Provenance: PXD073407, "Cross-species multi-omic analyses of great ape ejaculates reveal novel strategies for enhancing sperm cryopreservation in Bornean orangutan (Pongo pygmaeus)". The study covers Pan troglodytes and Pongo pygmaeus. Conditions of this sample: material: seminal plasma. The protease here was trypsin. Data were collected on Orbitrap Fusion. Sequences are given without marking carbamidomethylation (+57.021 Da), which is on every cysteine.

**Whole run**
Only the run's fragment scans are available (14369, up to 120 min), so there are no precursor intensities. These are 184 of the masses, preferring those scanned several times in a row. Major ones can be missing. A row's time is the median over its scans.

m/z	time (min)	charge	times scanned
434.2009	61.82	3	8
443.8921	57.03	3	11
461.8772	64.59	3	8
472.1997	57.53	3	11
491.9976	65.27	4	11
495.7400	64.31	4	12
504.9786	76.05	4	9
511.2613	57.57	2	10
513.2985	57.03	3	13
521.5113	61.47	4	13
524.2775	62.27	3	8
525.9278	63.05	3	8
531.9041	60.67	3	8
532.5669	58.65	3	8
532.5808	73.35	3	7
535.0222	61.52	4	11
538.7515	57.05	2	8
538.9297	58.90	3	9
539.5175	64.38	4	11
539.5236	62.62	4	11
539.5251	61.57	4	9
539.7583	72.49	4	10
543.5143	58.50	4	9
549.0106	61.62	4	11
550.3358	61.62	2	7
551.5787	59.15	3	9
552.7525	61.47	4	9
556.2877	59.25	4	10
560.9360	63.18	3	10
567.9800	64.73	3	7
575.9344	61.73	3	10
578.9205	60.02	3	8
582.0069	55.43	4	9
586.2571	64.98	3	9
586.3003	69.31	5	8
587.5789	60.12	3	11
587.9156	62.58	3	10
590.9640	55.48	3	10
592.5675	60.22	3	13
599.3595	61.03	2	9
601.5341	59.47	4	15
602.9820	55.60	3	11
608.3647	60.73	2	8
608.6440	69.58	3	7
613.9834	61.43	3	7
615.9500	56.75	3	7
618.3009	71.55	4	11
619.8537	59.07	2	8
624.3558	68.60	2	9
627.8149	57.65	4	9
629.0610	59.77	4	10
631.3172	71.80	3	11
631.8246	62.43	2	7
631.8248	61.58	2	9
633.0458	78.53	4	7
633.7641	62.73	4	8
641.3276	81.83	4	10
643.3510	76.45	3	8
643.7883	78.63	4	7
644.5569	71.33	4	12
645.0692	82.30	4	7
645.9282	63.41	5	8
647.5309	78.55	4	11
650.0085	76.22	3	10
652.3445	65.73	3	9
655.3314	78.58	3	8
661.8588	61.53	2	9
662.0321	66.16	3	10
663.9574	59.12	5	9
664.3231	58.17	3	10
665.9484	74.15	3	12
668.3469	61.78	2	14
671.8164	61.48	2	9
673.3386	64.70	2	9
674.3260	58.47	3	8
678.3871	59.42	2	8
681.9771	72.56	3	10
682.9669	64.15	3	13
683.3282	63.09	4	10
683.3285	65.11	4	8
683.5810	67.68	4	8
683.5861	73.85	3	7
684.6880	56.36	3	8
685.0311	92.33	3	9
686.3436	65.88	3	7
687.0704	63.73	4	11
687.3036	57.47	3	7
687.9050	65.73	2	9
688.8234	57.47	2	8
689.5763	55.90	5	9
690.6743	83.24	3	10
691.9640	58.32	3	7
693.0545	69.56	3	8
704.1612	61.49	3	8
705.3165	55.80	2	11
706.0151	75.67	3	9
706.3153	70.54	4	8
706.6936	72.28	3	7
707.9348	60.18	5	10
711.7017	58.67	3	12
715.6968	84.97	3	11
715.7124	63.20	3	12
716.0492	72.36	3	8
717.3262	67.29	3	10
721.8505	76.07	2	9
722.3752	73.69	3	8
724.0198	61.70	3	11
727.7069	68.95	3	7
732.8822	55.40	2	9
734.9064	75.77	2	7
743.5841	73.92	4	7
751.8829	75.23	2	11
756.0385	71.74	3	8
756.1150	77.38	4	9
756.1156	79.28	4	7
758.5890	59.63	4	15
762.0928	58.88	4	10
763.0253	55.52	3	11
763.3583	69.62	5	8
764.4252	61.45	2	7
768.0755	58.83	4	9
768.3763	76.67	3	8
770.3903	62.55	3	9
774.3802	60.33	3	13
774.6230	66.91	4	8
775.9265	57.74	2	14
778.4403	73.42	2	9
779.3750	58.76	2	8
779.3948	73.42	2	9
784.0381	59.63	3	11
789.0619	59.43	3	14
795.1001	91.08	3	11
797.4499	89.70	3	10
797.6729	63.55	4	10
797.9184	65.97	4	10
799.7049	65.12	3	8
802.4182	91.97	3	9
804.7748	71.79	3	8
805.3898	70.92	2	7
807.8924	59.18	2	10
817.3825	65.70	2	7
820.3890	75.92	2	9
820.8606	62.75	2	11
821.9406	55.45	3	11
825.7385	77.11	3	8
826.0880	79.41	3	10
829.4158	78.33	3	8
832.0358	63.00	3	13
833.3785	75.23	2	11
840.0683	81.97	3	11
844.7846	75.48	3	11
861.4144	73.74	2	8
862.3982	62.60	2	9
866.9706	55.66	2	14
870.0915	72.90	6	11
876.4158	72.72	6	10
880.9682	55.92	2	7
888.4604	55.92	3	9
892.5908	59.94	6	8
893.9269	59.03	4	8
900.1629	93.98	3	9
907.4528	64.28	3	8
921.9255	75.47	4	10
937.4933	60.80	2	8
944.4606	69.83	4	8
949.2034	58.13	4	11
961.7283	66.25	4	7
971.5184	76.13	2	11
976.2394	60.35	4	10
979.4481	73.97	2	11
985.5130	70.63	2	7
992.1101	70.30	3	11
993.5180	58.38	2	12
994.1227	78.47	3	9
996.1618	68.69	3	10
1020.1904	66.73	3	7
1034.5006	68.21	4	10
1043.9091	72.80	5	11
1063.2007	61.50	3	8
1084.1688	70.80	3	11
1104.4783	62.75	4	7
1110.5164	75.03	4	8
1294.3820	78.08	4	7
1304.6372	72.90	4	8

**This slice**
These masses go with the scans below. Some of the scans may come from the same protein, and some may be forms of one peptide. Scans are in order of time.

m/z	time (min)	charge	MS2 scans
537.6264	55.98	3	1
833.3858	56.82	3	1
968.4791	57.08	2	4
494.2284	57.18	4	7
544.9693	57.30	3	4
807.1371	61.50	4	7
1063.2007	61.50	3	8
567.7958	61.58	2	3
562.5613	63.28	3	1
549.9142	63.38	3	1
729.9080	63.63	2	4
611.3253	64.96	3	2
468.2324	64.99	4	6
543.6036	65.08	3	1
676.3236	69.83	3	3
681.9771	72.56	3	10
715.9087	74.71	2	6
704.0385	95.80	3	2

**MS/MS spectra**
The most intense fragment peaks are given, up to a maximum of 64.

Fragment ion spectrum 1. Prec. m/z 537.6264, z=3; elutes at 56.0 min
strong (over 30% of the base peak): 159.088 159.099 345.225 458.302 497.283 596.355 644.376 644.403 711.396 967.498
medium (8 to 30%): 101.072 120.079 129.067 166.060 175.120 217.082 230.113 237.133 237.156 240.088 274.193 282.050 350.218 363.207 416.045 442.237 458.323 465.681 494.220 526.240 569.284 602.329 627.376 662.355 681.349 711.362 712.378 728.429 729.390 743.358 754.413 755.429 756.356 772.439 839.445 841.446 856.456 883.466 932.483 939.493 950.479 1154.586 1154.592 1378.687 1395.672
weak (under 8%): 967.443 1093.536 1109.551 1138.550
Assigned peaks: 175.120 [y1+], 345.225 [y3+], 458.302 [y4+], 644.376 [y5+], 772.439 [y6+], 237.133 [b2+], 350.218 [b3+], 497.283 [b4+], 596.355 [b5+], 711.396 [b6+], 839.445 [b7+], 967.498 [b8+], 755.429 [y6-NH3+], 883.466 [y7-NH3+], 442.237 [y7-NH3++], 950.479 [b8-NH3+], 101.072 [Imm-Q], 120.079 [Imm-F]
First choice: VHLFVDQQWLAVR [near certain, 99%]
Protein: Ectonucleotide pyrophosphatase/phosphodiesterase family member 3 (ENPP3, A0A6D2WP60)

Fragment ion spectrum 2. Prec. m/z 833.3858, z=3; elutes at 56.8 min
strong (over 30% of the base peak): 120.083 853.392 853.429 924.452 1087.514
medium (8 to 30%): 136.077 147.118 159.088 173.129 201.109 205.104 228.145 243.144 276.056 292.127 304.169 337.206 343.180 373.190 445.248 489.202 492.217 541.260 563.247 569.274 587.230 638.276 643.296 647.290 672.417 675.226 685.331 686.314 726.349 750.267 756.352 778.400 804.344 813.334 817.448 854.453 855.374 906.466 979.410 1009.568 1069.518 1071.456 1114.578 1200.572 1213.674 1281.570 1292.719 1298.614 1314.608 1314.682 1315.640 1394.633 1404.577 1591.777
Assigned peaks: 685.331 [y7+], 756.352 [y8+], 853.429 [y9+], 924.452 [y10+], 1087.514 [y11+], 304.169 [b3+], 1071.456 [b9+], 906.466 [y10-H2O+], 1069.518 [y11-H2O+], 373.190 [b4-H2O+], 1281.570 [b11-NH3+], 1394.633 [b12-NH3+], 445.248 [int IYAP], 120.083 [Imm-F], 136.077 [Imm-Y]
First choice: FGVSEDCLYLNIYAPAHADAGSK [very likely, 90%]
Protein: Carboxylic ester hydrolase (CES5A, H2QB44)

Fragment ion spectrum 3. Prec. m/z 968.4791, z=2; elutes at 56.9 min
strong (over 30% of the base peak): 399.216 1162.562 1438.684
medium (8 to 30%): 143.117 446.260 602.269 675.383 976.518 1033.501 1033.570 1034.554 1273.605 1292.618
Assigned peaks: 675.383 [y7+], 976.518 [y10+], 1162.562 [y12+], 1438.684 [y14+], 399.216 [b4+], 1273.605 [y13-H2O+], 143.117 [a2+]
First choice: AVLDVFEEGTEASAATAVR [very likely, 90%]
Protein: Serpin family A member 3 (SERPINA3, H2Q8V6)

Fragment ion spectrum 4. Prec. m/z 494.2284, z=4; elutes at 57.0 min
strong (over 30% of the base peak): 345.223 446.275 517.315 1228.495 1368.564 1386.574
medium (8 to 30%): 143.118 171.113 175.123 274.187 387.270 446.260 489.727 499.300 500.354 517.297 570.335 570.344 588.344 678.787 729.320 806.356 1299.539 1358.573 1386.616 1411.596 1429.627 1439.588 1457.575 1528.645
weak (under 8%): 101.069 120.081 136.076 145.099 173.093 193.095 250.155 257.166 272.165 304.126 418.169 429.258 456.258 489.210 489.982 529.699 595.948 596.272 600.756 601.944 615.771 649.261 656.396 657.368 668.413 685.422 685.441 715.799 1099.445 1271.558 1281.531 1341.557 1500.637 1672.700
Assigned peaks: 274.187 [y2+], 345.223 [y3+], 446.275 [y4+], 517.315 [y5+], 588.344 [y6+], 600.756 [y12++], 171.113 [b2+], 1099.445 [b10+], 1228.495 [b11+], 1299.539 [b12+], 1386.574 [b13+], 1528.645 [b15+], 499.300 [y5-H2O+], 250.155 [y5-H2O++], 570.335 [y6-H2O+], 657.368 [y7-H2O+], 1672.700 [y16-H2O+], 1281.531 [b12-H2O+], 1368.564 [b13-H2O+], 1439.588 [b14-H2O+], 143.118 [a2+], 1358.573 [a13+], 489.727 [prec-H2O++++], 489.982 [prec-NH3++++], 145.099 [int AT-CO], 173.093 [int AT], 120.081 [Imm-F]
First choice: AVLDVFEEGTEASAATAVR and a calcium ion in place of two protons (+37.947 Da), position not fixed by the fragments [very likely, 90%]
Protein: Serpin family A member 3 (SERPINA3, H2Q8V6)

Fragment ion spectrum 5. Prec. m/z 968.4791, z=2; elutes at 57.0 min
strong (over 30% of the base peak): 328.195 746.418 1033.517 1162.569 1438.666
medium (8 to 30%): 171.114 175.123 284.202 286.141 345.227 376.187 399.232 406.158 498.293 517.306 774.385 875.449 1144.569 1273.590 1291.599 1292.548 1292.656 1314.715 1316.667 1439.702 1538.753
Against scan 4, the neutral mass is about 37.94 Da lighter. Shared peaks include scan 4's b2+, y3+ and y5+.
Assigned peaks: 345.227 [y3+], 517.306 [y5+], 746.418 [y8+], 875.449 [y9+], 1033.517 [y11+], 1162.569 [y12+], 1291.599 [y13+], 1438.666 [y14+], 171.114 [b2+], 284.202 [b3+], 498.293 [b5+], 328.195 [y3-NH3+], 1144.569 [y12-H2O+], 1273.590 [y13-H2O+], 376.187 [int VFE], 406.158 [int FEE]
First choice: AVLDVFEEGTEASAATAVR [near certain, 99%]
Protein: Serpin family A member 3 (SERPINA3, H2Q8V6)

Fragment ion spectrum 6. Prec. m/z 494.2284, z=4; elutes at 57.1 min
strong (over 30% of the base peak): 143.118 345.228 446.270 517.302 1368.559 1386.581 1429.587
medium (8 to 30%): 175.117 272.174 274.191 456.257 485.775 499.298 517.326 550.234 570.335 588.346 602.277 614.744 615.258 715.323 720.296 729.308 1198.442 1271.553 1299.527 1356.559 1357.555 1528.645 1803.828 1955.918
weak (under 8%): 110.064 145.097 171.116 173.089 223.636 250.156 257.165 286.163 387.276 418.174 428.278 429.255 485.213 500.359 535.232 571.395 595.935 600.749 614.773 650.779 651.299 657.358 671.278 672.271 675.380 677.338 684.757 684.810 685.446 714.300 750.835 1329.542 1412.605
The same precursor as scan 4 and at about the same time. A modification may sit on another residue here, which would move the fragments between the two sites. The peaks in common include scan 4's b12+, b13+, b15+, y2+, y3+, y4+, y5+ and y6+.
Assigned peaks: 175.117 [y1+], 274.191 [y2+], 345.228 [y3+], 446.270 [y4+], 223.636 [y4++], 517.302 [y5+], 588.346 [y6+], 675.380 [y7+], 1329.542 [y13+], 1803.828 [y17+], 171.116 [b2+], 1299.527 [b12+], 1386.581 [b13+], 1528.645 [b15+], 257.165 [y2-NH3+], 499.298 [y5-H2O+], 250.156 [y5-H2O++], 570.335 [y6-H2O+], 286.163 [y6-NH3++], 657.358 [y7-H2O+], 1368.559 [b13-H2O+], 143.118 [a2+], 1271.553 [a12+]
First choice: AVLDVFEEGTEASAATAVR plus a calcium ion in place of two protons (+37.947 Da), site not determined [very likely, 90%]
Protein: Serpin family A member 3 (SERPINA3, H2Q8V6)

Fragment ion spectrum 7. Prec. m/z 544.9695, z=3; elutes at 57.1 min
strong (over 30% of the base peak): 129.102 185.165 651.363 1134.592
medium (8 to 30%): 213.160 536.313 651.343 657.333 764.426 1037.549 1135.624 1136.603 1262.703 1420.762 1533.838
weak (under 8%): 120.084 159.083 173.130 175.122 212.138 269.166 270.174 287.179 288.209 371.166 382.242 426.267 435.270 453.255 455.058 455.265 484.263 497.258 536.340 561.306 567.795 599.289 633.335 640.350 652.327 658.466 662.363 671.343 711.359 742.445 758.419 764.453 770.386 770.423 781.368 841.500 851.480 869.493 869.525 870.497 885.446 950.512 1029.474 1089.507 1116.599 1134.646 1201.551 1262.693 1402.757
Assigned peaks: 175.122 [y1+], 288.209 [y2+], 435.270 [y3+], 536.313 [y4+], 651.343 [y5+], 764.426 [y6+], 950.512 [y7+], 1037.549 [y8+], 1134.592 [y9+], 567.795 [y9++], 1262.693 [y10+], 1420.762 [y12+], 1533.838 [y13+], 213.160 [b2+], 869.493 [b8+], 633.335 [y5-H2O+], 1116.599 [y9-H2O+], 1402.757 [y12-H2O+], 758.419 [y13-H2O++], 851.480 [b8-H2O+], 185.165 [a2+], 870.497 [b8+ isotope]
First choice: VLGTKPSWIDTFIR [near certain, 99%]
Protein: Phospholipase A1 member A (PLA1A, A0A6D2WEQ9)

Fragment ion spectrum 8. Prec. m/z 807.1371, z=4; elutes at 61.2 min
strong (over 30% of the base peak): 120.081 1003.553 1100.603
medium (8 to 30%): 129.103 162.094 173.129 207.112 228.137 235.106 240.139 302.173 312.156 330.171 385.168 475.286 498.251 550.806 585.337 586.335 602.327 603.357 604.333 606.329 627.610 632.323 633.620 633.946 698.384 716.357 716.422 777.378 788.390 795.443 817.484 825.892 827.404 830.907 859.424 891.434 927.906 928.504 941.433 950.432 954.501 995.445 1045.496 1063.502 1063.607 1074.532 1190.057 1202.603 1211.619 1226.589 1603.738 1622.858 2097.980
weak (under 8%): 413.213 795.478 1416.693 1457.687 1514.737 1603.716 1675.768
Assigned peaks: 475.286 [y4+], 603.357 [y5+], 302.173 [y5++], 716.422 [y6+], 817.484 [y7+], 1003.553 [y9+], 1100.603 [y10+], 550.806 [y10++], 1622.858 [y15+], 1190.057 [y22++], 235.106 [b2+], 1603.716 [b15+], 1063.502 [b20++], 129.103 [y1-H2O+], 585.337 [y5-H2O+], 928.504 [y8-H2O+], 1211.619 [y11-NH3+], 606.329 [y11-NH3++], 716.357 [b7-H2O+], 941.433 [b18-NH3++], 207.112 [a2+], 228.137 [int VQ], 120.081 [Imm-F]
First choice: FSLESLGISSLQTSDHGTVQPGETIQSQIK + a calcium ion in place of two protons (+37.947 Da) (site open) [toss-up, 40%]; or something else [toss-up, 60%]
Protein: Protein-glutamine gamma-glutamyltransferase 4 (TGM4, Q3I1X6), if the peptide is right

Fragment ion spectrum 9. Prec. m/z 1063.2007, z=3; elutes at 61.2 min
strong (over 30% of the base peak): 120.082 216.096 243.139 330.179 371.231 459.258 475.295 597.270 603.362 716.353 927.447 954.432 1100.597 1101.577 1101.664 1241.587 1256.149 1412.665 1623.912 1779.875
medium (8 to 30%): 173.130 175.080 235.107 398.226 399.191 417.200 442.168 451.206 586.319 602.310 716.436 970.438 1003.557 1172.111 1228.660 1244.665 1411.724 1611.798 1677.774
Assigned peaks: 475.295 [y4+], 603.362 [y5+], 716.436 [y6+], 1003.557 [y9+], 1100.597 [y10+], 1228.660 [y11+], 1256.149 [y24++], 235.107 [b2+], 371.231 [y3-NH3+], 586.319 [y5-NH3+], 1411.724 [y13-NH3+], 330.179 [b3-H2O+], 716.353 [b7-H2O+], 1244.665 [b12-H2O+], 417.200 [int SLES], 120.082 [Imm-F]
First choice: FSLESLGISSLQTSDHGTVQPGETIQSQIK [toss-up, 60%]; or something else [toss-up, 40%]
Protein: Protein-glutamine gamma-glutamyltransferase 4 (TGM4, Q3I1X6), if the peptide is right

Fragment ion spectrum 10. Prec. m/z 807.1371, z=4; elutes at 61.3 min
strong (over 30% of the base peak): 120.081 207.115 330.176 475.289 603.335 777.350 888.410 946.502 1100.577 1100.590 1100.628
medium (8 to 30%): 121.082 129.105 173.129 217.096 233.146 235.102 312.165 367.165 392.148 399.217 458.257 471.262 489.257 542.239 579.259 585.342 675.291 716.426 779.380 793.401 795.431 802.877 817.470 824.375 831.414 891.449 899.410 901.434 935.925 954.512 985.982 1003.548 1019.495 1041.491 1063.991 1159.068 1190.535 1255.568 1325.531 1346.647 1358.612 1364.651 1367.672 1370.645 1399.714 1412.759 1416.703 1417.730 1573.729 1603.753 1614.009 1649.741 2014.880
Assigned peaks: 475.289 [y4+], 603.335 [y5+], 716.426 [y6+], 817.470 [y7+], 946.502 [y8+], 1003.548 [y9+], 1100.590 [y10+], 888.410 [y16++], 831.414 [y23+++], 899.410 [b17++], 1255.568 [b24++], 458.257 [y4-NH3+], 585.342 [y5-H2O+], 217.096 [b2-H2O+], 330.176 [b3-H2O+], 207.115 [a2+], 802.877 [prec-NH3++++], 120.081 [Imm-F]
First choice: FSLESLGISSLQTSDHGTVQPGETIQSQIK and a calcium ion in place of two protons (+37.947 Da), position not fixed by the fragments [toss-up, 40%]; or something else [toss-up, 60%]
Protein: Protein-glutamine gamma-glutamyltransferase 4 (TGM4, Q3I1X6), if the peptide is right

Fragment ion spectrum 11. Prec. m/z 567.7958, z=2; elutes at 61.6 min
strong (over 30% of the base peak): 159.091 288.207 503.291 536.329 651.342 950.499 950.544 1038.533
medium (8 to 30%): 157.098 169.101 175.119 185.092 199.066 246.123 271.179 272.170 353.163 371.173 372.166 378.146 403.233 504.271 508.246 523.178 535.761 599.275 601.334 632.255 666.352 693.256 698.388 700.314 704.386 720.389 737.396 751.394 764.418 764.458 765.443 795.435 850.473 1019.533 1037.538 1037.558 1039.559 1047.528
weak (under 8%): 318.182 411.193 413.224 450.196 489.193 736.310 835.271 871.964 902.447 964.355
Relative to scan 7, the neutral mass is about 498.31 Da lighter. Shared peaks include scan 7's y1+, y2+, y5+, y6+, y7+ and y8+.
Assigned peaks: 175.119 [y1+], 288.207 [y2+], 536.329 [y4+], 651.342 [y5+], 764.418 [y6+], 950.499 [y7+], 1037.538 [y8+], 185.092 [b2+], 371.173 [b3+], 599.275 [b5+], 271.179 [y2-NH3+], 1019.533 [y8-H2O+], 353.163 [b3-H2O+], 157.098 [a2+], 159.091 [Imm-W]
First choice: PSWIDTFIR [near certain, 99%]
Protein: Phospholipase A1 member A (PLA1A, A0A6D2WEQ9)

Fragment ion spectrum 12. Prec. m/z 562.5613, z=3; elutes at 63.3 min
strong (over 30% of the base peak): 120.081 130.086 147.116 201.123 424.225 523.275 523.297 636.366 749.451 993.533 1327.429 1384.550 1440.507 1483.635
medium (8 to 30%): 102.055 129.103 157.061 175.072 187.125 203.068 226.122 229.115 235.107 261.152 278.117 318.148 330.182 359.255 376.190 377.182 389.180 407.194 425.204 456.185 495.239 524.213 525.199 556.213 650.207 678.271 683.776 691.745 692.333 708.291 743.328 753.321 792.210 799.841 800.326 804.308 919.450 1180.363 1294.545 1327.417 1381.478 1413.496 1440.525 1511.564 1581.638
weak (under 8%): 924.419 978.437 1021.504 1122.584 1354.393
Assigned peaks: 1384.550 [y10+], 1483.635 [y11+], 799.841 [y12++], 203.068 [b2+], 792.210 [b6+], 1180.363 [b9+], 1327.429 [b10+], 1440.507 [b11+], 129.103 [y1-H2O+], 130.086 [y1-NH3+], 683.776 [y10-H2O++], 1581.638 [y12-NH3+], 175.072 [a2+], 102.055 [Imm-E], 120.081 [Imm-F]
First choice: SDVYCEVCEFLVK with a calcium ion in place of two protons (+37.947 Da) (unlocalised) [very likely, 90%]
Protein: Prosaposin (CK820_G0007920, A0A2J8NUP2)

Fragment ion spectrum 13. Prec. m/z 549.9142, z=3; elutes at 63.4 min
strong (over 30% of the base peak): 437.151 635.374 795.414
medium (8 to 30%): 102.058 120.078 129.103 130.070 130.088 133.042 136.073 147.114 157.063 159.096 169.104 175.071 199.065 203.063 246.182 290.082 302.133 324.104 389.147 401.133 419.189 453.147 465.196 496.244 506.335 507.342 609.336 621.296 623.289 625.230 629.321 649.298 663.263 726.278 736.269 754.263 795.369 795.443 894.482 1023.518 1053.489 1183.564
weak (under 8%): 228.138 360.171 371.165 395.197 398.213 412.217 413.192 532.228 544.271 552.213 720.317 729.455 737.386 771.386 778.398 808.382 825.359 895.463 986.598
Assigned peaks: 147.114 [y1+], 246.182 [y2+], 506.335 [y4+], 635.374 [y5+], 795.414 [y6+], 398.213 [y6++], 894.482 [y7+], 1023.518 [y8+], 1183.564 [y9+], 203.063 [b2+], 302.133 [b3+], 465.196 [b4+], 625.230 [b5+], 754.263 [b6+], 129.103 [y1-H2O+], 130.088 [y1-NH3+], 736.269 [b6-H2O+], 175.071 [a2+], 726.278 [a6+], 290.082 [int CE], 324.104 [int YC], 389.147 [int CEV], 437.151 [int CEF], 453.147 [int YCE], 552.213 [int VYCE], 120.078 [Imm-F], 133.042 [Imm-C(cam)], 136.073 [Imm-Y]
First choice: SDVYCEVCEFLVK [near certain, 99%]
Protein: Prosaposin (CK820_G0007920, A0A2J8NUP2)

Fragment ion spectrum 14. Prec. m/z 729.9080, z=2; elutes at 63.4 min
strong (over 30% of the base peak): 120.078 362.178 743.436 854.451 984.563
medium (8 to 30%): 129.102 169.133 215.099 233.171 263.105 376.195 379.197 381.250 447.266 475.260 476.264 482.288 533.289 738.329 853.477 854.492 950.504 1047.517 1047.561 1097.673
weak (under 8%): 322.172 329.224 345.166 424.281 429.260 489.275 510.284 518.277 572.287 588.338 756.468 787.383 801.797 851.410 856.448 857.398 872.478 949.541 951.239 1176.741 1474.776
Assigned peaks: 476.264 [y4+], 533.289 [y5+], 743.436 [y7+], 984.563 [y9+], 1097.673 [y10+], 215.099 [b2+], 362.178 [b3+], 475.260 [b4+], 588.338 [b5+], 129.102 [y1-H2O+], 853.477 [y8-H2O+], 854.451 [y8-NH3+], 381.250 [int PLGL], 120.078 [Imm-F]
First choice: VDFILQPLGLESK [near certain, 99%]
Protein: Carboxypeptidase Z (G2HIH6)

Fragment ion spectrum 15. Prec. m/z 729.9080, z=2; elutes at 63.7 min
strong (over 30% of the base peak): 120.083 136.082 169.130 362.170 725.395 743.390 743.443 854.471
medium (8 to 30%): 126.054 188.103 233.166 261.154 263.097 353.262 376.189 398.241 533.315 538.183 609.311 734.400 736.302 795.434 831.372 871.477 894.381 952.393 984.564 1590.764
The same precursor as scan 14 and at about the same time. Shared peaks include scan 14's b3+, y7+ and y9+.
Assigned peaks: 743.443 [y7+], 871.477 [y8+], 984.564 [y9+], 362.170 [b3+], 854.471 [y8-NH3+], 795.434 [b7-H2O+], 376.189 [int DFI], 120.083 [Imm-F]
First choice: VDFILQPLGLESK [very likely, 90%]
Protein: Carboxypeptidase Z (G2HIH6)

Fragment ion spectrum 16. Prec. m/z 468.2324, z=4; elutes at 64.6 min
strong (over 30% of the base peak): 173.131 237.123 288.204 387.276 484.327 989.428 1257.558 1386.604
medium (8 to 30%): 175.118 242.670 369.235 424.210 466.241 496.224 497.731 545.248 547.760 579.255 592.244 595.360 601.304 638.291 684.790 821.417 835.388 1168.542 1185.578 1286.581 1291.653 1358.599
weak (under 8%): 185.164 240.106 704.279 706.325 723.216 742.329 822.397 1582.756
Assigned peaks: 175.118 [y1+], 288.204 [y2+], 387.276 [y3+], 484.327 [y4+], 242.670 [y4++], 497.731 [y8++], 1291.653 [y11+], 1257.558 [b11+], 1386.604 [b12+], 1582.756 [b14+], 595.360 [y5-H2O+], 237.123 [a2+]
First choice: TYINSLAILDDEPVIR plus a calcium ion in place of two protons (+37.947 Da), site not determined [toss-up, 40%]; or something else [toss-up, 60%]
Protein: Protein-glutamine gamma-glutamyltransferase 4 (TGM4, Q3I1X6), if the peptide is right

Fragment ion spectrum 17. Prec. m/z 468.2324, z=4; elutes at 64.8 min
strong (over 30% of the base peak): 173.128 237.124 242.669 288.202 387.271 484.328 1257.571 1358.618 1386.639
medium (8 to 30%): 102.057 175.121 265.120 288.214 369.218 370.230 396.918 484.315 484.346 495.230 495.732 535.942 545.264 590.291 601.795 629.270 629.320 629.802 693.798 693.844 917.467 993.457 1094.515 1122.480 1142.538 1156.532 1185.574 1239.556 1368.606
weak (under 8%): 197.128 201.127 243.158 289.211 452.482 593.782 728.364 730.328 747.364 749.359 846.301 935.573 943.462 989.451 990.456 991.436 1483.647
Assigned peaks: 175.121 [y1+], 288.202 [y2+], 387.271 [y3+], 484.328 [y4+], 242.669 [y4++], 265.120 [b2+], 1142.538 [b10+], 1257.571 [b11+], 1483.647 [b13+], 545.264 [y9-H2O++], 1239.556 [b11-H2O+], 1368.606 [b12-H2O+], 237.124 [a2+], 197.128 [int PV], 102.057 [Imm-E]
First choice: TYINSLAILDDEPVIR and a calcium ion in place of two protons (+37.947 Da), position not fixed by the fragments [toss-up, 40%]; or something else [toss-up, 60%]
Protein: Protein-glutamine gamma-glutamyltransferase 4 (TGM4, Q3I1X6), if the peptide is right

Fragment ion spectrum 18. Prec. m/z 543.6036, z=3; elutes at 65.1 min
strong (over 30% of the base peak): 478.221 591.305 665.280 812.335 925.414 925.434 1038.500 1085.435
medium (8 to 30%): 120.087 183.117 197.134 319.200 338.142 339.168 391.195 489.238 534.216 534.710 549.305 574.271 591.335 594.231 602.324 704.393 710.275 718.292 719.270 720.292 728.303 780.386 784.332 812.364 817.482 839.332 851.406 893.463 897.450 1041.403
Assigned peaks: 391.195 [y3+], 478.221 [y4+], 591.305 [y5+], 704.393 [y6+], 817.482 [y7+], 594.231 [b5+], 665.280 [b6+], 812.335 [b7+], 925.414 [b8+], 1038.500 [b9+], 574.271 [y5-NH3+]
First choice: (pyro)-QVMDHAFLLLSSER [near certain, 99%]
Protein: Protein-glutamine gamma-glutamyltransferase 4 (TGM4, Q3I1X6)

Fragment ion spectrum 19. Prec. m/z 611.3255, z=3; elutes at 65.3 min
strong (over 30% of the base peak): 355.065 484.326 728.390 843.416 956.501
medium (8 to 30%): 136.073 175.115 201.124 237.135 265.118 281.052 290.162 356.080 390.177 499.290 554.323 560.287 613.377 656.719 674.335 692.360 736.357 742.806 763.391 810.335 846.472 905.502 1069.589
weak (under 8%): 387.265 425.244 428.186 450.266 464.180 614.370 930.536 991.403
Assigned peaks: 387.265 [y3+], 484.326 [y4+], 613.377 [y5+], 728.390 [y6+], 843.416 [y7+], 956.501 [y8+], 1069.589 [y9+], 265.118 [b2+], 692.360 [b6+], 763.391 [b7+], 201.124 [int SL], 136.073 [Imm-Y]
First choice: TYINSLAILDDEPVIR [near certain, 99%]
Protein: Protein-glutamine gamma-glutamyltransferase 4 (TGM4, Q3I1X6)

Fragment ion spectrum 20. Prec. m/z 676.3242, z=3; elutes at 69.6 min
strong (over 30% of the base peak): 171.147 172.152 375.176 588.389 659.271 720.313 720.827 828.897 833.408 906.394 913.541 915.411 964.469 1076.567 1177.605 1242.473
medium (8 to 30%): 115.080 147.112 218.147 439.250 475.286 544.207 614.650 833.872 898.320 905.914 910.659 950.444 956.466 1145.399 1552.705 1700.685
Assigned peaks: 147.112 [y1+], 475.286 [y4+], 913.541 [y8+], 828.897 [y14++], 964.469 [y17++], 833.408 [b8+], 1552.705 [b14+], 905.914 [y16-H2O++], 906.394 [y16-NH3++], 171.147 [a2+]
First choice: VVDGAFFPNEPLDLLSQK + a calcium ion in place of two protons (+37.947 Da) (site open) [long shot, 30%]; or something else [likely, 70%]
Protein: Carboxylic ester hydrolase (CES5A, H2QB44), if the peptide is right

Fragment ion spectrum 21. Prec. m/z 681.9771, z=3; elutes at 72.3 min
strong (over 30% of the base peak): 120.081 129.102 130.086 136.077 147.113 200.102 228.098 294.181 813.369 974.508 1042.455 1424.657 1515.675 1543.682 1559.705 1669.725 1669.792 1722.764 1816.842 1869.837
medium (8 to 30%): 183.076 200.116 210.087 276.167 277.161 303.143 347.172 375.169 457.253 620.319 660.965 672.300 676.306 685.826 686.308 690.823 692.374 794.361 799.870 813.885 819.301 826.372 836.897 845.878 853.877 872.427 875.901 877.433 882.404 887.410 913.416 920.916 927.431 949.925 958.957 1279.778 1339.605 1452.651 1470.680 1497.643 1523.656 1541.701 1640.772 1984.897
Assigned peaks: nothing assigned
First choice: no peptide assigned

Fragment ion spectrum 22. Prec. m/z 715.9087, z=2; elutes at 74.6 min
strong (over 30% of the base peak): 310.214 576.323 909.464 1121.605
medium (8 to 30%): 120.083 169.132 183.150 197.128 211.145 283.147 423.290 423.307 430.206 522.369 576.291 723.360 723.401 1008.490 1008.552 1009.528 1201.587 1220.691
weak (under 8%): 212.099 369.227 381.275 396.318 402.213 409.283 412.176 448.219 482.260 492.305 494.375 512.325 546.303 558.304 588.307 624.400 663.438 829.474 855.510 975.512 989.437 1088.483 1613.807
Assigned peaks: 576.323 [y6+], 909.464 [y8+], 1121.605 [y10+], 1220.691 [y11+], 211.145 [b2+], 310.214 [b3+], 423.290 [b4+], 522.369 [b5+], 855.510 [b7+], 183.150 [a2+], 494.375 [a5+], 197.128 [int PV], 409.283 [int PVLV], 120.083 [Imm-F]
First choice: LPVLVWFPGGAFK [very likely, 90%]
Protein: Carboxylic ester hydrolase (CES5A, H2QB44)

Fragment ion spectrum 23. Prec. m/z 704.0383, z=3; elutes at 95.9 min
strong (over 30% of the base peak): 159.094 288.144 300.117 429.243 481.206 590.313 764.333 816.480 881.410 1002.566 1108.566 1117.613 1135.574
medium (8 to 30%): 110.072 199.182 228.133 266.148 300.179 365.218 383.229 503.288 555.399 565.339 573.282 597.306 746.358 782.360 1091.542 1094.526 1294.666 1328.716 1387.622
Assigned peaks: 503.288 [y4+], 590.313 [y5+], 816.480 [y7+], 1002.566 [y8+], 782.360 [b8+], 1108.566 [b11+], 1294.666 [b12+], 573.282 [y5-NH3+], 481.206 [b5-H2O+], 1091.542 [b11-NH3+], 228.133 [int LN], 300.117 [int PSD], 383.229 [int PVSV], 159.094 [Imm-W]
First choice: QAPSDPVSVLNWLLSDLQK [very likely, 90%]
Protein: AKAP4 isoform 1 (CK820_G0047716, A0A2J8JH75)

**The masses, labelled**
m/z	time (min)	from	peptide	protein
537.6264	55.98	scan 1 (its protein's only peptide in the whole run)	VHLFVDQQWLAVR	ENPP3 (rests on one peptide)
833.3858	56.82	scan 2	FGVSEDCLYLNIYAPAHADAGSK	CES5A
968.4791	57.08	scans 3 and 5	AVLDVFEEGTEASAATAVR	SERPINA3
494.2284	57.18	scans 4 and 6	AVLDVFEEGTEASAATAVR + a calcium ion in place of two protons (+37.947 Da) (site open)	SERPINA3
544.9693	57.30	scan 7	VLGTKPSWIDTFIR	PLA1A
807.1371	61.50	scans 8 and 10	FSLESLGISSLQTSDHGTVQPGETIQSQIK + a calcium ion in place of two protons (+37.947 Da) (site open) (only a guess)	TGM4, if the peptide is right
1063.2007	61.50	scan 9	FSLESLGISSLQTSDHGTVQPGETIQSQIK (uncertain)	TGM4, if the peptide is right
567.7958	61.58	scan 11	PSWIDTFIR	PLA1A
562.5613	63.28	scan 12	SDVYCEVCEFLVK with a calcium ion in place of two protons (+37.947 Da); the site is not settled	Prosaposin (A0A2J8NUP2)
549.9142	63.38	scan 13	SDVYCEVCEFLVK	Prosaposin (A0A2J8NUP2)
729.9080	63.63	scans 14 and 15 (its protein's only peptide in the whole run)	VDFILQPLGLESK	Carboxypeptidase Z (G2HIH6) (rests on one peptide)
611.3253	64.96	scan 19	TYINSLAILDDEPVIR	TGM4
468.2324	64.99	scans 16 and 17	TYINSLAILDDEPVIR with a calcium ion in place of two protons (+37.947 Da) (unlocalised) (only a guess)	TGM4, if the peptide is right
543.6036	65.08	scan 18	(pyro)-QVMDHAFLLLSSER	TGM4
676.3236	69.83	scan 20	VVDGAFFPNEPLDLLSQK with a calcium ion in place of two protons (+37.947 Da); the site is not settled (only a guess)	CES5A, if the peptide is right
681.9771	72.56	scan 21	unlabelled	-
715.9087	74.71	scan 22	LPVLVWFPGGAFK	CES5A
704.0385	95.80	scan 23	QAPSDPVSVLNWLLSDLQK	AKAP4 isoform 1 (A0A2J8JH75)

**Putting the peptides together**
- Scans 2 and 22: 2 peptides of Carboxylic ester hydrolase (CES5A, H2QB44). These scans cover residues 115-150 of its 574 residues. Scan 20 may belong here too.
- Scans 7 and 11: 2 peptides of Phospholipase A1 member A (PLA1A, A0A6D2WEQ9). These scans cover residues 93-106 of its 456 residues.
- Scans 18 and 19: 2 peptides of Protein-glutamine gamma-glutamyltransferase 4 (TGM4, Q3I1X6). These scans cover residues 449-462 and 547-562 of its 684 residues. Scans 8, 9, 10, 16 and 17 may belong here too.